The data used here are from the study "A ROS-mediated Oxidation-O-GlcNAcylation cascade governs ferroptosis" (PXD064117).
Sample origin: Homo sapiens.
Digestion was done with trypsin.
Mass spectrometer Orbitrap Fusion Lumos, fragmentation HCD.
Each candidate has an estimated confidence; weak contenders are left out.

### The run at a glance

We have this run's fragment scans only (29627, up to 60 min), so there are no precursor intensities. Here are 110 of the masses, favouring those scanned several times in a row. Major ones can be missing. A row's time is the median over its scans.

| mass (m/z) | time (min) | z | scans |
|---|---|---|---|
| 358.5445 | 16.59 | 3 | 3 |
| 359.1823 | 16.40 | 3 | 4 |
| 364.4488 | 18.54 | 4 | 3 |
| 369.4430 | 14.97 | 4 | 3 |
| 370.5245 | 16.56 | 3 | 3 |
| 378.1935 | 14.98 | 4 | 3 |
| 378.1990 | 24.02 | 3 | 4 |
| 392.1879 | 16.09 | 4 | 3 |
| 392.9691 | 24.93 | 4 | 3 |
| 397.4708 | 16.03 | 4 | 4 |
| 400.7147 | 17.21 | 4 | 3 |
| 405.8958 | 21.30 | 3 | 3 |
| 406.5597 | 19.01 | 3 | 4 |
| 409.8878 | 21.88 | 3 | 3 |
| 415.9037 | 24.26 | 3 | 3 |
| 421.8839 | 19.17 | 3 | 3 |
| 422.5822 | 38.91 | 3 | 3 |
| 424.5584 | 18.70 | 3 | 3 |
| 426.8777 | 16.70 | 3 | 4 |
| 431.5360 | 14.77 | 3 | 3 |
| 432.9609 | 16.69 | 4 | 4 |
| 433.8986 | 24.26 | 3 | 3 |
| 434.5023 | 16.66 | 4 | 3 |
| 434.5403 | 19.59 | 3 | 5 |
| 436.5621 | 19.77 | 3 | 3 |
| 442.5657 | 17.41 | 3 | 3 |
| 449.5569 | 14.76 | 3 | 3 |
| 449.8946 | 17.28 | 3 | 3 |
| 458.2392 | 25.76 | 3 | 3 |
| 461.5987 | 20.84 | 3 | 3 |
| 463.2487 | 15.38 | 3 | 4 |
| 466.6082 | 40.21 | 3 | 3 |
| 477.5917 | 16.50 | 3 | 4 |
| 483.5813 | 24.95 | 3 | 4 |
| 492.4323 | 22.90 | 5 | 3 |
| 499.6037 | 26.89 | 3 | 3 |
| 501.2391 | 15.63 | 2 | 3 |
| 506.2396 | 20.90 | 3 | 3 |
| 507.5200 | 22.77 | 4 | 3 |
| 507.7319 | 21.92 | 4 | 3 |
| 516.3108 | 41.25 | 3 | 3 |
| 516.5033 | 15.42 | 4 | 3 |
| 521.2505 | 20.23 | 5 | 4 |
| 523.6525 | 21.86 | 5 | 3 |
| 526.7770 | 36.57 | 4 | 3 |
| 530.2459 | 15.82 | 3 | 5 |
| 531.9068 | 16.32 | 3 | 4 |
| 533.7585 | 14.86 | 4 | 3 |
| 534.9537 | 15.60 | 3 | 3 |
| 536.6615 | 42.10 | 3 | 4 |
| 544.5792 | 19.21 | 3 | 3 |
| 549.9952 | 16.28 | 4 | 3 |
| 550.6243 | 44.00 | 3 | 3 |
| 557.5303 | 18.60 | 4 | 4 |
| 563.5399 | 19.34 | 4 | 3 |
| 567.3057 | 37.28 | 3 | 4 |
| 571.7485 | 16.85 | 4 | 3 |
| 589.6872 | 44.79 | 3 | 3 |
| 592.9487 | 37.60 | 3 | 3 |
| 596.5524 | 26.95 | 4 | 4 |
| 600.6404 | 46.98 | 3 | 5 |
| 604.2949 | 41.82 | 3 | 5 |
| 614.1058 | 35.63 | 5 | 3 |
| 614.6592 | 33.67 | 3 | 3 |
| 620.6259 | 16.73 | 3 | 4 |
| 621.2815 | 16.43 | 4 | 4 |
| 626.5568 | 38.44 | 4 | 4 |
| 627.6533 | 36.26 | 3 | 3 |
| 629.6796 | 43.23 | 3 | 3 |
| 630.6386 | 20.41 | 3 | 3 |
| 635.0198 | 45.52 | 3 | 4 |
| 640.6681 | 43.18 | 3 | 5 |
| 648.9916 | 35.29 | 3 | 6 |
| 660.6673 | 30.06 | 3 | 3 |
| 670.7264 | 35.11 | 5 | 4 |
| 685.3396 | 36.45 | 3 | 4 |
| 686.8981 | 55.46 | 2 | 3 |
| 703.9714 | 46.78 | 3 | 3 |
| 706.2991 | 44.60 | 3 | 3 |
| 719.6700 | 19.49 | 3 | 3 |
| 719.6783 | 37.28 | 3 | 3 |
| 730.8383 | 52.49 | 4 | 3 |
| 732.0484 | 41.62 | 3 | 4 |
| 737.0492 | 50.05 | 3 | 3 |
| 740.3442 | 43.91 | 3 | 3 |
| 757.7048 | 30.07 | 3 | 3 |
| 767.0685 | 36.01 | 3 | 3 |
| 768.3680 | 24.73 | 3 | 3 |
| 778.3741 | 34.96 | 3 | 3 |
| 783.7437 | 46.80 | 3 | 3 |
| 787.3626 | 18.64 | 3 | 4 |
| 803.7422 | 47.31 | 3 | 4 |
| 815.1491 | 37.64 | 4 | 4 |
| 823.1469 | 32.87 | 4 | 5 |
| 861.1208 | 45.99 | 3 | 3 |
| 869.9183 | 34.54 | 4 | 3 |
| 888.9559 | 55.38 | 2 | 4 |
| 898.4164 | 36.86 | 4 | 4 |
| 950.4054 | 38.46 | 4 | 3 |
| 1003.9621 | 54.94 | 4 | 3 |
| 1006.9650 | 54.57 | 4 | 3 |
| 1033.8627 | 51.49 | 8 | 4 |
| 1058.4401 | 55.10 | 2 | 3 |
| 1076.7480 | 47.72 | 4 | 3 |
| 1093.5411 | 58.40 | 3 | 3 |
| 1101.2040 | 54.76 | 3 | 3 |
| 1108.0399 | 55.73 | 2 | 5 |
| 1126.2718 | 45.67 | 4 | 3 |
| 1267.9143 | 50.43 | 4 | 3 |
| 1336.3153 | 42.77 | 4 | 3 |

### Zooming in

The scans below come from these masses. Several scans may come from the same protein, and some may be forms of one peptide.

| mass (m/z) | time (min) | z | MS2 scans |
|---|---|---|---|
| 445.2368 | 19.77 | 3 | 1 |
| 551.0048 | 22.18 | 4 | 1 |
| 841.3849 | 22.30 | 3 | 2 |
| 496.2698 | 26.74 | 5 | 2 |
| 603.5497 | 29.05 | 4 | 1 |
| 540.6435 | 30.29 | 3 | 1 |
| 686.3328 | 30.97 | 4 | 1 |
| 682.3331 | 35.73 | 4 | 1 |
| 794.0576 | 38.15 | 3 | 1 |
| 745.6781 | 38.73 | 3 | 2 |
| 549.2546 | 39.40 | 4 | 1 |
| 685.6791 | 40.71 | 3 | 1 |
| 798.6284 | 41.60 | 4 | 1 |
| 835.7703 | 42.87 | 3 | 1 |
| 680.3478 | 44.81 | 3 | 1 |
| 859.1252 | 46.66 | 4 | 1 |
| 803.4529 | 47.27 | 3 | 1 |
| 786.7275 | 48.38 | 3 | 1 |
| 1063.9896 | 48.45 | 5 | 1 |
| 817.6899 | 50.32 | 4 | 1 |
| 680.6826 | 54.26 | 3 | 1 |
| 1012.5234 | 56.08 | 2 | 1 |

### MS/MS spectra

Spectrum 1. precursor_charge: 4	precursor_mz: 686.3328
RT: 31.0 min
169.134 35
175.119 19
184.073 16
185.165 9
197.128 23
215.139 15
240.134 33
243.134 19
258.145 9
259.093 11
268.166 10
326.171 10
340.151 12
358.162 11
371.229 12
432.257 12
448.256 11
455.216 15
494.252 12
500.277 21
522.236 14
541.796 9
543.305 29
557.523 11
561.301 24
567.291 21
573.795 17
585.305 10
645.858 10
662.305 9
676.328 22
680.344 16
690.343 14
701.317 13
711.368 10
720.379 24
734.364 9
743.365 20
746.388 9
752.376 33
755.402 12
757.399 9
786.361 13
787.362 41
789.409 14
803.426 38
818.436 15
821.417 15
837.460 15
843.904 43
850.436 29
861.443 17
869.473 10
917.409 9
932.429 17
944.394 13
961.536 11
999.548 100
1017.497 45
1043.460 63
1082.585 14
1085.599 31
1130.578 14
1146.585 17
Fragment annotation:
175.119 y1
432.257 y3
561.301 y4
690.343 y5
803.426 y6
999.548 y8
500.277 y8++
1146.585 y9
573.795 y9++
752.376 y12++
850.436 y14++
567.291 y14+++
494.252 b4
786.361 b6
1043.460 b8
522.236 b8++
1082.585 y9-CH4SO
541.796 y9-CH4SO++
743.365 y12-H2O++
818.436 y14-CH4SO++
326.171 PVE internal
340.151 VEE-H2O internal
358.162 VEE internal
455.216 PVEE internal
701.317 PVEEVM[Oxidation] internal
Call: VWAHYEEQPVEEVM[Oxidation]PVLEEKER
How sure: secure
Protein: Staphylococcal nuclease domain-containing protein 1 (SND1, Q7KZF4)

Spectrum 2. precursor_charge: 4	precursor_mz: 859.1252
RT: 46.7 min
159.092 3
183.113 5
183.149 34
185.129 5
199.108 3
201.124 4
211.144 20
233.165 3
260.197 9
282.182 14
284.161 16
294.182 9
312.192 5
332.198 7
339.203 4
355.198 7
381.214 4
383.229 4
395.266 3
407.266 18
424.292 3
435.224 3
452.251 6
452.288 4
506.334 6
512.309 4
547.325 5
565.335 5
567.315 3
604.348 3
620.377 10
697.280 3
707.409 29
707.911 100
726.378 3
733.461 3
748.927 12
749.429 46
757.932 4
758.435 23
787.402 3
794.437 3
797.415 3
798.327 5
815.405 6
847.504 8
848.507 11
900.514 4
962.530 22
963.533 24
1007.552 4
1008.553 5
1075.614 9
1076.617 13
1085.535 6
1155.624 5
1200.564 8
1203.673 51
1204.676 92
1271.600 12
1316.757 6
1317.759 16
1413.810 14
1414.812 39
Fragment annotation: no assignments
Call: not identified

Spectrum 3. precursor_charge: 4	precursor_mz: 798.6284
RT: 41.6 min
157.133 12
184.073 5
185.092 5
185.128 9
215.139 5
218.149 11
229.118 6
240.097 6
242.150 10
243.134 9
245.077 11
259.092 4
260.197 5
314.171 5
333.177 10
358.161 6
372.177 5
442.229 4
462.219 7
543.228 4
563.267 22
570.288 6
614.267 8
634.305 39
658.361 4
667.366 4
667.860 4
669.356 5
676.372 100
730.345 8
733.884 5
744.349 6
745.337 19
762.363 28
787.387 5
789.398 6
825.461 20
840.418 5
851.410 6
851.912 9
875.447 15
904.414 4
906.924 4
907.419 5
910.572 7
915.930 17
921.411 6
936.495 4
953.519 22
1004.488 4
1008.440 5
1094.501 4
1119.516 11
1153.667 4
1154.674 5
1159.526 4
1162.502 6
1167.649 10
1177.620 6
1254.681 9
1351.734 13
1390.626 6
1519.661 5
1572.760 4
Fragment annotation:
218.149 y2
333.177 y3
462.219 y4
563.267 y5
634.305 y6
762.363 y7
875.447 y8
1004.488 y9
1119.516 y10
185.128 b2
314.171 b3
442.229 b4
570.288 b5
669.356 b6
730.345 b12++
1572.760 b13
851.410 b14++
915.930 b15++
1094.501 b18++
744.349 y7-H2O
745.337 y7-NH3
906.924 b15-H2O++
907.419 b15-NH3++
157.133 a2
215.139 LE-CO internal
229.118 VE internal
242.150 QL internal
243.134 LE internal
245.077 ED internal
259.092 EE internal
358.161 VEE internal
372.177 LEE internal
851.912 b14++ isotope
Call: ALEQQVEEM[Oxidation]RTQLEELEDELQATEDAK
How sure: secure
Protein: Myosin-10 (MYH10, P35580)

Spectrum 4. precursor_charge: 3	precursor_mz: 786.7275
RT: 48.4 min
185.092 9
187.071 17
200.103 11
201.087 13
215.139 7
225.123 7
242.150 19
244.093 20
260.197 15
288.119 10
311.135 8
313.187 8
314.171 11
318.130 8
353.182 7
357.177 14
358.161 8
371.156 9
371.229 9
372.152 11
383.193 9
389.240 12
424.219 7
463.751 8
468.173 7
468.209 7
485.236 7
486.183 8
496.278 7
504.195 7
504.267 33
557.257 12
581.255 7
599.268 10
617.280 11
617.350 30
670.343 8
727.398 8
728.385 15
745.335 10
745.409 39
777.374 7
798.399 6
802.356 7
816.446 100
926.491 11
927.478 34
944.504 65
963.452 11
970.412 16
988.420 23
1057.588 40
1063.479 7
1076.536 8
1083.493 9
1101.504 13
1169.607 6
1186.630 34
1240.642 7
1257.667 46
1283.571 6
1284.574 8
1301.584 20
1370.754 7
Fragment annotation:
260.197 y2
389.240 y3
504.267 y4
617.350 y5
745.409 y6
816.446 y7
944.504 y8
1057.588 y9
1186.630 y10
1257.667 y11
1370.754 y12
187.071 b2
288.119 b3
504.195 b5
617.280 b6
745.335 b7
988.420 b9
1101.504 b10
1301.584 b12
371.229 y3-H2O
727.398 y6-H2O
728.385 y6-NH3
926.491 y8-H2O
927.478 y8-NH3
463.751 y8-H2O++
1169.607 y10-NH3
1240.642 y11-NH3
371.156 b4-H2O
486.183 b5-H2O
599.268 b6-H2O
970.412 b9-H2O
1083.493 b10-H2O
1283.571 b12-H2O
200.103 QA internal
201.087 AE internal
242.150 LQ internal
244.093 QD internal
313.187 QIA internal
314.171 IAE internal
318.130 TTD internal
357.177 DLQ internal
358.161 IDE internal
372.152 QDQ internal
485.236 LQDQ internal
1284.574 b12-H2O isotope
Call: GETTDLQDQIAELQAQIDELK
How sure: secure
Protein: Myosin-10 (MYH10, P35580)

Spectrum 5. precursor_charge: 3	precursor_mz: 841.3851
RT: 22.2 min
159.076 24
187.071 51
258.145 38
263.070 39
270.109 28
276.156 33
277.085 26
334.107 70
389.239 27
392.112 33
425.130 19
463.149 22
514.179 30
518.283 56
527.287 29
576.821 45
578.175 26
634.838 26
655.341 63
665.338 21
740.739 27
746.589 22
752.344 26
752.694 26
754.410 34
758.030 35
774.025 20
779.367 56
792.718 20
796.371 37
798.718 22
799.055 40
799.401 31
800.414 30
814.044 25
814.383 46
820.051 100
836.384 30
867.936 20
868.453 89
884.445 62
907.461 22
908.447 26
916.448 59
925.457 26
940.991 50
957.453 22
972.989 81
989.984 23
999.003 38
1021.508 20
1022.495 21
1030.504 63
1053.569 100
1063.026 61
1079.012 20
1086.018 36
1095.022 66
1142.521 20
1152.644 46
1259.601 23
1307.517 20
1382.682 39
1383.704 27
Fragment annotation:
276.156 y2
389.239 y3
518.283 y4
655.341 y5
754.410 y6
868.453 y7
1053.569 y9
527.287 y9++
1152.644 y10
576.821 y10++
1382.682 y12
916.448 y16++
972.989 y17++
1030.504 y18++
1095.022 y19++
779.367 y20+++
187.071 b2
334.107 b3
463.149 b4
578.175 b5
258.145 y2-H2O
884.445 y16-CH4SO++
940.991 y17-CH4SO++
1063.026 y19-CH4SO++
1086.018 y19-H2O++
270.109 b3-CH4SO
514.179 b5-CH4SO
159.076 a2
820.051 prec-CH4SO+++
263.070 DM[Oxidation] internal
277.085 M[Oxidation]E internal
392.112 DM[Oxidation]E internal
Call: ADM[Oxidation]EDLM[Oxidation]SSKDDVGKNVHELEK
How sure: secure
Protein: Myosin-10 (MYH10, P35580)

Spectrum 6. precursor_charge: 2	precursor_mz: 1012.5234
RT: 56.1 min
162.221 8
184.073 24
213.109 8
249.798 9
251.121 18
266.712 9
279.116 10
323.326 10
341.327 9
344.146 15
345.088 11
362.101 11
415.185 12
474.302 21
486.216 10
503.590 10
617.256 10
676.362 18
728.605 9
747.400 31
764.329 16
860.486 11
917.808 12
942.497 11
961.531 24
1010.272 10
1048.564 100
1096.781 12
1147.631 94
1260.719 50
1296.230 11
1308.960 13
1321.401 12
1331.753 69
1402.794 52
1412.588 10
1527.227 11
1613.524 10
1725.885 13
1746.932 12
Fragment annotation:
474.302 y4
676.362 y6
747.400 y7
860.486 y8
961.531 y9
1048.564 y10
1147.631 y11
1260.719 y12
1331.753 y13
1402.794 y14
279.116 b2
764.329 b7
251.121 a2
344.146 DDI internal
362.101 MDD internal
415.185 DDIA internal
Call: FMDDIAALVSTIASDIVSR
How sure: secure
Protein: Dedicator of cytokinesis protein 7 (DOCK7, Q96N67)

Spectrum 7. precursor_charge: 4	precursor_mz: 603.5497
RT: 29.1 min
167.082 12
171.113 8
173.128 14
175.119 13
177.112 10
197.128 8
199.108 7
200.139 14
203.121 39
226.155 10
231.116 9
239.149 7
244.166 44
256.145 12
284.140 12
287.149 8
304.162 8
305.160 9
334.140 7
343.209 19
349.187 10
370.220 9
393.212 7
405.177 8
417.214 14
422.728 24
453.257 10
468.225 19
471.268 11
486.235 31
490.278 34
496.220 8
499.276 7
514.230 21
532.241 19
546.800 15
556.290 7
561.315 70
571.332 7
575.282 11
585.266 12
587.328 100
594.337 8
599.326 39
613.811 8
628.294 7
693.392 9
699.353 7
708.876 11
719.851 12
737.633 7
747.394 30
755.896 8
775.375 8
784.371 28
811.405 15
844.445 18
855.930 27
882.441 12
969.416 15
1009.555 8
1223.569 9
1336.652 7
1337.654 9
Fragment annotation:
175.119 y1
343.209 y3
490.278 y4
561.315 y5
747.394 y6
844.445 y7
422.728 y7++
370.220 b4
471.268 b5
599.326 b6
811.405 b8
882.441 b9
613.811 b12++
719.851 b14++
784.371 b15++
453.257 b5-H2O
571.332 a6
628.294 PDAKDT internal
Call: RAAATQPDAKDTPDEPWAFPAR
How sure: secure
Protein: Staphylococcal nuclease domain-containing protein 1 (SND1, Q7KZF4)

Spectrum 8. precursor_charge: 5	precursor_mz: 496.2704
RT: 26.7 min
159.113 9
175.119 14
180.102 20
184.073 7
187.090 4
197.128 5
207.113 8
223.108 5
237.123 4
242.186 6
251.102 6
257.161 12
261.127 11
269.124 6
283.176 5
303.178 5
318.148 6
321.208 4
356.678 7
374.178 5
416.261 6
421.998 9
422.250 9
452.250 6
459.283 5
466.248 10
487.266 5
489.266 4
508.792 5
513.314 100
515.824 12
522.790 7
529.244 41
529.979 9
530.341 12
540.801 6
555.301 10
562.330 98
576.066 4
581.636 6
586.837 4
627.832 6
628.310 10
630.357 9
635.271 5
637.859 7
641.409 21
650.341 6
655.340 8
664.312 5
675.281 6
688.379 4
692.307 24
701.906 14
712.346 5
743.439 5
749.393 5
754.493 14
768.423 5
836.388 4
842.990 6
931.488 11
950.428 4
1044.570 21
Fragment annotation:
175.119 y1
303.178 y2
416.261 y3
513.314 y4
257.161 y4++
641.409 y5
321.208 y5++
754.493 y6
459.283 y7++
515.824 y8++
637.859 y10++
701.906 y11++
529.979 y13+++
842.990 y14++
562.330 y14+++
688.379 y17+++
261.127 b2
318.148 b3
529.244 b5
692.307 b6
197.128 b2-CH4SO
628.310 b6-CH4SO
675.281 b6-NH3
664.312 a6
242.186 LK internal
269.124 GPN internal
283.176 PGK internal
655.340 PGKKED internal
Call: IM[Oxidation]GPNYTPGKKEDLYLKPIQR
How sure: secure
Protein: Elongation factor 2 (EEF2, P13639)

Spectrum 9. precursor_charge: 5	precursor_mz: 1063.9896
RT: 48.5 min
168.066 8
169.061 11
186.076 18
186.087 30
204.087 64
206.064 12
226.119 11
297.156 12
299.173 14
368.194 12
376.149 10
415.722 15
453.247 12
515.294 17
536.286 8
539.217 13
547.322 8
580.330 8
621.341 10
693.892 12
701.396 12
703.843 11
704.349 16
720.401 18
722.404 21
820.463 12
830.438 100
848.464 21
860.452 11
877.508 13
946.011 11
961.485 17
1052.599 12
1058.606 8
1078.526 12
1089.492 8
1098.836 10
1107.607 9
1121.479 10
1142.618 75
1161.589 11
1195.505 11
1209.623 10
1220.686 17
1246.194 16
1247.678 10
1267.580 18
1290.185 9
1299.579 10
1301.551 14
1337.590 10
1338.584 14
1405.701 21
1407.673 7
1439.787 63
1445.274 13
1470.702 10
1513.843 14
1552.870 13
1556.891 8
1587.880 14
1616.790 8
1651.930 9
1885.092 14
Fragment annotation: no assignments
Call: not identified

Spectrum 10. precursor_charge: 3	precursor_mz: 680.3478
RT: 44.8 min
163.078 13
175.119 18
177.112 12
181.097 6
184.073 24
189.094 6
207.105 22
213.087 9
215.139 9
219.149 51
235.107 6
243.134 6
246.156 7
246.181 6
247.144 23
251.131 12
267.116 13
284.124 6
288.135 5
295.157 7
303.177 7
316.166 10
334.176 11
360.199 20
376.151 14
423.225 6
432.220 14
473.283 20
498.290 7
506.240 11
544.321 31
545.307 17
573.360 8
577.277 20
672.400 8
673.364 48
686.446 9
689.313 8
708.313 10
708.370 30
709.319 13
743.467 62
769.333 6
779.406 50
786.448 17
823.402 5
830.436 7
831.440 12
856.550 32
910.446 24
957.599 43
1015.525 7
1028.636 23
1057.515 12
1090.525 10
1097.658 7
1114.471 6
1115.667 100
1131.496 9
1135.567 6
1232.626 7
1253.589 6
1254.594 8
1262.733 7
Fragment annotation:
175.119 y1
360.199 y3
473.283 y4
544.321 y5
673.364 y6
786.448 y7
1135.567 y10
1232.626 y11
1090.525 b10
1253.589 b11
1254.594 b11 isotope
Call: LGLTMQYPEGYLEALANR
How sure: secure
Protein: E3 ubiquitin-protein ligase UHRF1 (UHRF1, Q96T88)
Apparently also in the isolation window: GPDPDSLSSQFMAYIEQR (3+, m/z 680.98): y2 303.177, y3 432.220, y4 545.307, y5 708.370, b8 769.333, y6 779.406, y7 910.446, y8 1057.515, b11 1131.496

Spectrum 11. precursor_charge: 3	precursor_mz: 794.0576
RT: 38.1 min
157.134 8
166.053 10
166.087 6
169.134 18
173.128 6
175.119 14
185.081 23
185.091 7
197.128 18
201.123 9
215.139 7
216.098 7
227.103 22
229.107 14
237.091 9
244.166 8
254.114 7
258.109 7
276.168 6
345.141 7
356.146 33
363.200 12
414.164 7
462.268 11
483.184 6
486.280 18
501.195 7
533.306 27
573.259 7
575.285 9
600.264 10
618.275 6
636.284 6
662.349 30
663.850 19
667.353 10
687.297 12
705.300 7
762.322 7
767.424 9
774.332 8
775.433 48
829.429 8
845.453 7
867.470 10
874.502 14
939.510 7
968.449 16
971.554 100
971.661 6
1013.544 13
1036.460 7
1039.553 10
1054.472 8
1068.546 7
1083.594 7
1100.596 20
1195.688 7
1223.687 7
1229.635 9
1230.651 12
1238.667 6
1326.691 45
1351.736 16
Fragment annotation:
175.119 y1
276.168 y2
363.200 y3
462.268 y4
533.306 y5
662.349 y6
775.433 y7
874.502 y8
971.554 y9
486.280 y9++
1100.596 y10
1229.635 y11
1326.691 y12
663.850 y12++
829.429 y15++
636.284 b7
1054.472 b11
258.109 b3-H2O
345.141 b4-H2O
618.275 b7-H2O
705.300 b8-H2O
1036.460 b11-H2O
169.134 PV-CO internal
185.091 SP internal
197.128 PV internal
227.103 PE internal
356.146 PEE internal
687.297 PSFPEE internal
Call: STSSSSVSPSFPEEPVLEAVSTR
How sure: secure
Protein: Protein spire homolog 1 (SPIRE1, Q08AE8)

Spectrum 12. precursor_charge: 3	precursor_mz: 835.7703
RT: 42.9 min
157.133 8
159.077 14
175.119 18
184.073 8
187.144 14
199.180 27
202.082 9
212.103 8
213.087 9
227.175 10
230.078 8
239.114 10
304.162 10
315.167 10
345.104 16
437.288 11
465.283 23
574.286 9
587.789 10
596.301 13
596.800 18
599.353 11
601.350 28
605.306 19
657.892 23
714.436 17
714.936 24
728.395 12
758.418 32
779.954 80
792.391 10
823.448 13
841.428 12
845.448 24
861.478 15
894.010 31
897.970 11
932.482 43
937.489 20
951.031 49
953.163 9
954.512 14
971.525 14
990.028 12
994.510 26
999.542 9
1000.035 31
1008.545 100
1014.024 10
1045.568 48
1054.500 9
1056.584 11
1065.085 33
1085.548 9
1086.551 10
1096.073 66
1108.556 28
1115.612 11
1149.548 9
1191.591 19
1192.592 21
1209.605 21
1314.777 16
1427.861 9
Fragment annotation:
175.119 y1
841.428 y14++
897.970 y15++
954.512 y16++
990.028 y17++
1096.073 y19++
202.082 b2
315.167 b3
184.073 b2-H2O
758.418 b14-NH3++
Call: NSLPDALLPNLLDRTPNEEIDR
How sure: probable
Protein: Dedicator of cytokinesis protein 7 (DOCK7, Q96N67)

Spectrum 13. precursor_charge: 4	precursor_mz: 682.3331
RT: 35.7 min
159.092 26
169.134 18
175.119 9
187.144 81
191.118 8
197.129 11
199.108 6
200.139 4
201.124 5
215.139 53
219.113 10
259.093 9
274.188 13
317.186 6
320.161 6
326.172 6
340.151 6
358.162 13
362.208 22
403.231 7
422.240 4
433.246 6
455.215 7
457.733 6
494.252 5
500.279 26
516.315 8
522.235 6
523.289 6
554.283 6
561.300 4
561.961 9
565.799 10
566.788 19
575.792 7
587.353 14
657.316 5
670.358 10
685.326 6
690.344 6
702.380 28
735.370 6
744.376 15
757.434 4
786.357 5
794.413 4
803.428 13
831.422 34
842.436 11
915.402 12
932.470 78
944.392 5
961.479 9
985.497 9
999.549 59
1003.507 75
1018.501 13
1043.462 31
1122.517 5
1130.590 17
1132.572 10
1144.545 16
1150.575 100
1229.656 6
Compared with scan 1, the neutral mass is about 16.00 Da lighter. The peaks in common include scan 1's b8, b8++, y1, y4, y5, y6, y8 and y8++. Moved by the same mass, divided by the ion's charge: that scan's y9 to 1130.590, y9++ to 565.799, y12++ to 744.376, y14++ to 842.436, y14+++ to 561.961.
Fragment annotation:
175.119 y1
561.300 y4
690.344 y5
803.428 y6
999.549 y8
500.279 y8++
1130.590 y9
565.799 y9++
1229.656 y10
744.376 y12++
842.436 y14++
561.961 y14+++
494.252 b4
657.316 b5
786.357 b6
915.402 b7
1043.462 b8
522.235 b8++
735.370 y12-H2O++
326.172 PVE internal
340.151 VEE-H2O internal
358.162 VEE internal
455.215 PVEE internal
554.283 PVEEV internal
685.326 PVEEVM internal
159.092 imm. W
Call: VWAHYEEQPVEEVMPVLEEKER
How sure: secure
Protein: Staphylococcal nuclease domain-containing protein 1 (SND1, Q7KZF4)

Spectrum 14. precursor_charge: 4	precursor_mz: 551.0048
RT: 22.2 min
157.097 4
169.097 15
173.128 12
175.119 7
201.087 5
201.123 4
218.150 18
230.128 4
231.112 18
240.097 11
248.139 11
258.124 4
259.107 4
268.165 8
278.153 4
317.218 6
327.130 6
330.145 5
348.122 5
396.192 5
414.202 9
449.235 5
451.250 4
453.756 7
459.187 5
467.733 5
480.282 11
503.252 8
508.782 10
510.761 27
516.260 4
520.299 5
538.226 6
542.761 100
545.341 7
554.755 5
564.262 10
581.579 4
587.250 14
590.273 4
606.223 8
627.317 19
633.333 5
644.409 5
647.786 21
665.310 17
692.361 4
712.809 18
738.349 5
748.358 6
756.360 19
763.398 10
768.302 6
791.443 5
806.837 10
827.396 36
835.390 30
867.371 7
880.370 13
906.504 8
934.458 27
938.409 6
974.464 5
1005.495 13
Fragment annotation:
449.235 y5
564.262 y6
665.310 y7
554.755 b9++
590.273 b10++
647.786 b11++
Call: HAEQERDELADEITN[Deamidated]SASGK
How sure: probable
Protein: Myosin-10 (MYH10, P35580)

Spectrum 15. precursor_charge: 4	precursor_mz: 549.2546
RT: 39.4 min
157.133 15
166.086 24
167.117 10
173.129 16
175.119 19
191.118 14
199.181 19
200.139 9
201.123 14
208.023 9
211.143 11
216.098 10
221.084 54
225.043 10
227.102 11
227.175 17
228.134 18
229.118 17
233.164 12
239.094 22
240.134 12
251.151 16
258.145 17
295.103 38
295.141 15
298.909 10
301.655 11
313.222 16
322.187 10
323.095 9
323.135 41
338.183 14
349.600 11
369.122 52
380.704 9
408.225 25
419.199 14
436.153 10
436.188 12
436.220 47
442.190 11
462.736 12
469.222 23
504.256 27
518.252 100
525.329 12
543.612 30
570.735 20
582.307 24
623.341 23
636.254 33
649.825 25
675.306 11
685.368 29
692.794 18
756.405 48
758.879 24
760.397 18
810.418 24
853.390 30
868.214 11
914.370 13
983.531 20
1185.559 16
Fragment annotation:
175.119 y1
338.183 y2
469.222 y3
582.307 y4
810.418 y6
914.370 b7
570.735 b9++
636.254 b10++
692.794 b11++
Call: M[Oxidation]KEHQEDPEMLIDLMYR
How sure: probable
Protein: Dedicator of cytokinesis protein 7 (DOCK7, Q96N67) (or a close relative)

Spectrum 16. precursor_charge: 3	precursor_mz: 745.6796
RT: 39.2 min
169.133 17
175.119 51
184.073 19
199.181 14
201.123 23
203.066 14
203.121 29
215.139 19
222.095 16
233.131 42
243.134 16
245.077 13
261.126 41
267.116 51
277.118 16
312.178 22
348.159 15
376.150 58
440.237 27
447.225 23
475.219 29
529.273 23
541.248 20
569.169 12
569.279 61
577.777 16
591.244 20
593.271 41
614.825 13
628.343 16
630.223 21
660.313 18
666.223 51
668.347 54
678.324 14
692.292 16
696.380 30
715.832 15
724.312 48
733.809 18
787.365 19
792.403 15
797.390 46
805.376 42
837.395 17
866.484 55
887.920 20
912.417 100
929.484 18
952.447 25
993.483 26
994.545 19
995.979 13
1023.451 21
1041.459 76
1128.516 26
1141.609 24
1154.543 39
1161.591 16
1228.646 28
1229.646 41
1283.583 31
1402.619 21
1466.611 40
Fragment annotation:
175.119 y1
312.178 y2
440.237 y3
569.279 y4
668.347 y5
797.390 y6
912.417 y7
1041.459 y8
1154.543 y9
577.777 y9++
1283.583 y10
715.832 y11++
678.324 y16+++
203.066 b2
591.244 b5
692.292 b6
805.376 b7
952.447 b8
541.248 b9++
1023.451 y8-H2O
787.365 b7-H2O
Call: SDMKETIFELEDEVEQHR
How sure: secure
Protein: Cytospin-A (SPECC1L, Q69YQ0)

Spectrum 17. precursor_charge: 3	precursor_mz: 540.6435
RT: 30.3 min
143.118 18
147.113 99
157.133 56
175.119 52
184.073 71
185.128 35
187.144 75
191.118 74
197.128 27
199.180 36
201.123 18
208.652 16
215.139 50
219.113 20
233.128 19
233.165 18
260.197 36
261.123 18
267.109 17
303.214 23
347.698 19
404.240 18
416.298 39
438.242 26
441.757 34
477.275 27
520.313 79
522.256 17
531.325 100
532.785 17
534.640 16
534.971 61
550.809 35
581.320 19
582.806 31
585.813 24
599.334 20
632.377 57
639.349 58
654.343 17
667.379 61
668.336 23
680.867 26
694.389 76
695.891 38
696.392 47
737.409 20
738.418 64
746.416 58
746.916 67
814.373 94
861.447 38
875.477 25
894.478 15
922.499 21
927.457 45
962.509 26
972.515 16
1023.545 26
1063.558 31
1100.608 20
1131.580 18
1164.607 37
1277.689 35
Fragment annotation:
147.113 y1
260.197 y2
520.313 y4
667.379 y5
738.418 y6
875.477 y7
438.242 y7++
962.509 y8
1063.558 y9
1164.607 y10
582.806 y10++
1277.689 y11
639.349 y11++
695.891 y12++
746.416 y13++
441.757 b8++
477.275 b9++
1100.608 b10
550.809 b10++
599.334 b11++
680.867 b12++
737.409 b13++
534.640 prec-H2O+++
534.971 prec-NH3+++
696.392 y12++ isotope
746.916 y13++ isotope
Call: KTILTTSHAFPYIK
How sure: secure
Protein: Dedicator of cytokinesis protein 7 (DOCK7, Q96N67)
Apparently also in the isolation window: ALEHFTDLYDIKR (3+, m/z 540.95): y1 175.119, b2 185.128, y2 303.214, y3 416.298, y4 531.325, y5 694.389, b7 814.373, y7 922.499, b8 927.457, y8 1023.545

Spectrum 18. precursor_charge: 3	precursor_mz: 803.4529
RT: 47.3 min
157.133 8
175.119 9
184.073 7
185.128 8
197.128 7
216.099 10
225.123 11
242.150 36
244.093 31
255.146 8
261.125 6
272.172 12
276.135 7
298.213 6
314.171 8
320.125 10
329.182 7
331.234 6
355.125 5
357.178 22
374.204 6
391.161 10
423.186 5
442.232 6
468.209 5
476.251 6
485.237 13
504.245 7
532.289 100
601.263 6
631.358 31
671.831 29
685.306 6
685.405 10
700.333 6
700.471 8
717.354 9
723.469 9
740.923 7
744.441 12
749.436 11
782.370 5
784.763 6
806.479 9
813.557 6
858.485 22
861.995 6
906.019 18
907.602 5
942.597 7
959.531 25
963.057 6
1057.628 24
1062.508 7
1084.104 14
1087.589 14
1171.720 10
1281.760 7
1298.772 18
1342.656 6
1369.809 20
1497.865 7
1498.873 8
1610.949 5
Fragment annotation:
331.234 y3
700.471 y6
813.557 y7
942.597 y8
1057.628 y9
1298.772 y11
1369.809 y12
685.405 y12++
1497.865 y13
749.436 y13++
1610.949 y14
906.019 y16++
1084.104 y19++
242.150 b2
357.178 b3
485.237 b4
740.923 y13-NH3++
861.995 y15-NH3++
225.123 b2-NH3
468.209 b4-NH3
1087.589 b19-NH3++
329.182 a3
314.171 IAE internal
442.232 QIAE internal
1498.873 y13 isotope
Call: LQDQIAELQAQIDELKLQLAK
How sure: secure
Protein: Myosin-10 (MYH10, P35580)

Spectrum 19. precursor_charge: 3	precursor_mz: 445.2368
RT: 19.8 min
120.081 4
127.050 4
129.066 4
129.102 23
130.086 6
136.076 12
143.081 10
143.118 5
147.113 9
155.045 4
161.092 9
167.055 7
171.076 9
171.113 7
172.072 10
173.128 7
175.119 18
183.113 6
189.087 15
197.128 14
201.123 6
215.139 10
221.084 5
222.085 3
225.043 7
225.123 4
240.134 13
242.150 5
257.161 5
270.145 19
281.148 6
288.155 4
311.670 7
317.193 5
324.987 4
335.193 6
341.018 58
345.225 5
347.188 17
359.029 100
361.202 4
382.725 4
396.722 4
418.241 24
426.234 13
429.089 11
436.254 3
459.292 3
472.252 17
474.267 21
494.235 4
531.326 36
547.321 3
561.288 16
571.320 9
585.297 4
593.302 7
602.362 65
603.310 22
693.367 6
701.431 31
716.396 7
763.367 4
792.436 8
Fragment annotation:
147.113 y1
335.193 y3
561.288 y5
281.148 y5++
472.252 b4
571.320 b5
129.102 y1-H2O
130.086 y1-NH3
585.297 b11-H2O++
Call: SRLDVTTPESTK
How sure: probable
Protein: a variant or close relative of Protein spire homolog 1 (SPIRE1, Q08AE8)
Apparently also in the isolation window: STVALTAAR (2+, m/z 445.26): y1 175.119, b2 189.087, b3 288.155, y3 317.193, y4 418.241, y5 531.326, y6 602.362, y7 701.431

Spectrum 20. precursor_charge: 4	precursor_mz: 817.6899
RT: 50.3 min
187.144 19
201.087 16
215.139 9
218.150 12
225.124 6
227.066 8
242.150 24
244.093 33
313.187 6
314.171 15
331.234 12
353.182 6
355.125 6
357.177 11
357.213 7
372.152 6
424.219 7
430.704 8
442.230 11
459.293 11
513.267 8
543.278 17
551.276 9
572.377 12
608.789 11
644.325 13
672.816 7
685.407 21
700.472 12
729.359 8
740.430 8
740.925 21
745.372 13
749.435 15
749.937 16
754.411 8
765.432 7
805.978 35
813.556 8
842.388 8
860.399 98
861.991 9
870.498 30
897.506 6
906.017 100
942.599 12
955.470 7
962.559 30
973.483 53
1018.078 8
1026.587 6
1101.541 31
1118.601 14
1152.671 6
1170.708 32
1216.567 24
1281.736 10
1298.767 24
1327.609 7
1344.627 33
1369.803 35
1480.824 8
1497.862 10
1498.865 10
Against scan 18, this peptide measures about 859.39 Da heavier. Recurring here: scan 18's y7, y8, y11, y12, y12++, y13, y13++ and y16++. Shifted by that mass: scan 18's b2 to 1101.541 (b10 here), b3 to 1216.567 (b11 here), b4 to 1344.627 (b12 here).
Fragment annotation:
218.150 y2
331.234 y3
459.293 y4
572.377 y5
700.472 y6
813.556 y7
942.599 y8
1170.708 y10
1298.767 y11
1369.803 y12
685.407 y12++
1497.862 y13
749.435 y13++
805.978 y14++
870.498 y15++
906.017 y16++
962.559 y17++
1026.587 y18++
357.213 b3
543.278 b5
644.325 b6
745.372 b7
860.399 b8
430.704 b8++
973.483 b9
1101.541 b10
551.276 b10++
1216.567 b11
608.789 b11++
1344.627 b12
672.816 b12++
729.359 b13++
1281.736 y11-NH3
1480.824 y13-NH3
740.430 y13-H2O++
740.925 y13-NH3++
861.991 y15-NH3++
897.506 y16-NH3++
1018.078 y18-NH3++
842.388 b8-H2O
955.470 b9-H2O
1327.609 b12-NH3
201.087 AE internal
242.150 LQ internal
244.093 QD internal
313.187 QIA internal
314.171 IAE internal
357.177 DLQ internal
372.152 QDQ internal
442.230 QIAE internal
749.937 y13++ isotope
1498.865 y13 isotope
Call: KLDGETTDLQDQIAELQAQIDELKLQLAK
How sure: secure
Protein: Myosin-10 (MYH10, P35580)

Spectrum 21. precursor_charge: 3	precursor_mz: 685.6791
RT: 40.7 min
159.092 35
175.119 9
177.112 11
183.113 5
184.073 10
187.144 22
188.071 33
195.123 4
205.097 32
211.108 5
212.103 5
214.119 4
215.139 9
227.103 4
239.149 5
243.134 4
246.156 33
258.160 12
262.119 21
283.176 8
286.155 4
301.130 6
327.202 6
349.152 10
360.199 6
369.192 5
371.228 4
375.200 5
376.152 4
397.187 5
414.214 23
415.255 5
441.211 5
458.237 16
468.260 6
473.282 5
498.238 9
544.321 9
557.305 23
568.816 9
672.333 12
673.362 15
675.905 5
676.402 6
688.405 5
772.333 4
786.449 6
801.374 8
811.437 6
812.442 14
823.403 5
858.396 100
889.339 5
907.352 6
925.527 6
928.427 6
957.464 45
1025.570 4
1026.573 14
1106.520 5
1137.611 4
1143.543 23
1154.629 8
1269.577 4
Compared with scan 10, this peptide measures about 15.99 Da heavier. Shared peaks include scan 10's y1, y3, y4, y5, y6 and y7. Shifted by that mass: scan 10's b10 to 1106.520, b11 to 1269.577.
Fragment annotation:
175.119 y1
360.199 y3
473.282 y4
544.321 y5
673.362 y6
786.449 y7
823.403 b7
1106.520 b10
1269.577 b11
Call: LGLTM[Oxidation]QYPEGYLEALANR
How sure: probable
Protein: E3 ubiquitin-protein ligase UHRF1 (UHRF1, Q96T88)

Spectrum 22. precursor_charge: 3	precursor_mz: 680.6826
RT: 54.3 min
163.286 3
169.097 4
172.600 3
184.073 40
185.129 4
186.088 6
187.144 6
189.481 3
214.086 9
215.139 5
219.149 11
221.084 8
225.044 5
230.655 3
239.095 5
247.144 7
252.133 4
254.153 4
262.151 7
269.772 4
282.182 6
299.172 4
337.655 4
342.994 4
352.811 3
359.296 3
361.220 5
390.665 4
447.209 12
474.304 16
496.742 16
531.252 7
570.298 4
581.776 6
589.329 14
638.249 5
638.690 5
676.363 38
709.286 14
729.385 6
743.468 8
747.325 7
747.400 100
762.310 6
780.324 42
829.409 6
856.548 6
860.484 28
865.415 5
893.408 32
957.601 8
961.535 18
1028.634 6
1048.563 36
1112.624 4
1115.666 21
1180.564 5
Against scan 6, the neutral mass is about 15.99 Da heavier. Recurring here: scan 6's y4, y6, y7, y8, y9 and y10. Shifted by that mass: that scan's b7 to 780.324.
Fragment annotation:
262.151 y2
361.220 y3
474.304 y4
589.329 y5
676.363 y6
747.400 y7
860.484 y8
961.535 y9
1048.563 y10
638.249 b5
709.286 b6
780.324 b7
893.408 b8
1180.564 b11
172.600 y3-NH3++
729.385 y7-H2O
762.310 b7-H2O
829.409 b8-CH4SO
865.415 a8
185.129 IA internal
187.144 TI-CO internal
215.139 TI internal
Call: FM[Oxidation]DDIAALVSTIASDIVSR
How sure: secure
Protein: Dedicator of cytokinesis protein 7 (DOCK7, Q96N67)
Apparently also in the isolation window: VFSATLGLVDIVK (2+, m/z 681.40): b2 247.144, y7 743.468, y8 856.548, y9 957.601, y10 1028.634, y11 1115.666

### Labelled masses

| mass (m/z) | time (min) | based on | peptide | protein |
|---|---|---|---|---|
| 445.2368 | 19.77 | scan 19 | SRLDVTTPESTK | a variant or close relative of SPIRE1 |
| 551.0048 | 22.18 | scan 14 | HAEQERDELADEITN[Deamidated]SASGK | MYH10 |
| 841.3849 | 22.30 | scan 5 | ADM[Oxidation]EDLM[Oxidation]SSKDDVGKNVHELEK | MYH10 |
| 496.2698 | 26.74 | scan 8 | IM[Oxidation]GPNYTPGKKEDLYLKPIQR | EEF2 |
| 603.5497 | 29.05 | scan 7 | RAAATQPDAKDTPDEPWAFPAR | SND1 |
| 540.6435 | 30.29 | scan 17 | KTILTTSHAFPYIK | DOCK7 |
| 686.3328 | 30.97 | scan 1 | VWAHYEEQPVEEVM[Oxidation]PVLEEKER | SND1 |
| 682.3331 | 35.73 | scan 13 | VWAHYEEQPVEEVMPVLEEKER | SND1 |
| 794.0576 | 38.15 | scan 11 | STSSSSVSPSFPEEPVLEAVSTR | SPIRE1 |
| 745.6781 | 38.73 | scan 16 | SDMKETIFELEDEVEQHR | SPECC1L |
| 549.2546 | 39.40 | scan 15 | M[Oxidation]KEHQEDPEMLIDLMYR | DOCK7 (or a close relative) |
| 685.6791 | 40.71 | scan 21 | LGLTM[Oxidation]QYPEGYLEALANR | UHRF1 |
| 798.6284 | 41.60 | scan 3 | ALEQQVEEM[Oxidation]RTQLEELEDELQATEDAK | MYH10 |
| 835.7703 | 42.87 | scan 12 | NSLPDALLPNLLDRTPNEEIDR | DOCK7 |
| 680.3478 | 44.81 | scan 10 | LGLTMQYPEGYLEALANR | UHRF1 |
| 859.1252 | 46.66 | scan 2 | unassigned | - |
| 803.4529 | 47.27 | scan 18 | LQDQIAELQAQIDELKLQLAK | MYH10 |
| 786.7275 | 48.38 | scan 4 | GETTDLQDQIAELQAQIDELK | MYH10 |
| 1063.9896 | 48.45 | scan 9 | unassigned | - |
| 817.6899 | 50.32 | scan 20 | KLDGETTDLQDQIAELQAQIDELKLQLAK | MYH10 |
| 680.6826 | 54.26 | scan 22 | FM[Oxidation]DDIAALVSTIASDIVSR | DOCK7 |
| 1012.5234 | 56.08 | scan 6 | FMDDIAALVSTIASDIVSR | DOCK7 |

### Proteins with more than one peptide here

- Scans 1, 7 and 13: 2 peptides of Staphylococcal nuclease domain-containing protein 1 (SND1, Q7KZF4). These scans cover residues 62-83 and 657-678 of its 910 residues.
- Scans 3, 4, 5, 14, 18 and 20: 6 peptides of Myosin-10 (MYH10, P35580). These scans cover residues 1059-1087, 1511-1532, 1536-1562 and 1705-1724 of its 1976 residues.
- Scans 6, 12, 15, 17 and 22: 4 peptides of Dedicator of cytokinesis protein 7 (DOCK7, Q96N67). These scans cover residues 200-221, 1041-1059, 1659-1675 and 1964-1977 of its 2140 residues. 1 of the peptides could also come from a close relative.
- Scans 11 and 19: 2 peptides of Protein spire homolog 1 (SPIRE1, Q08AE8) or of its close relatives.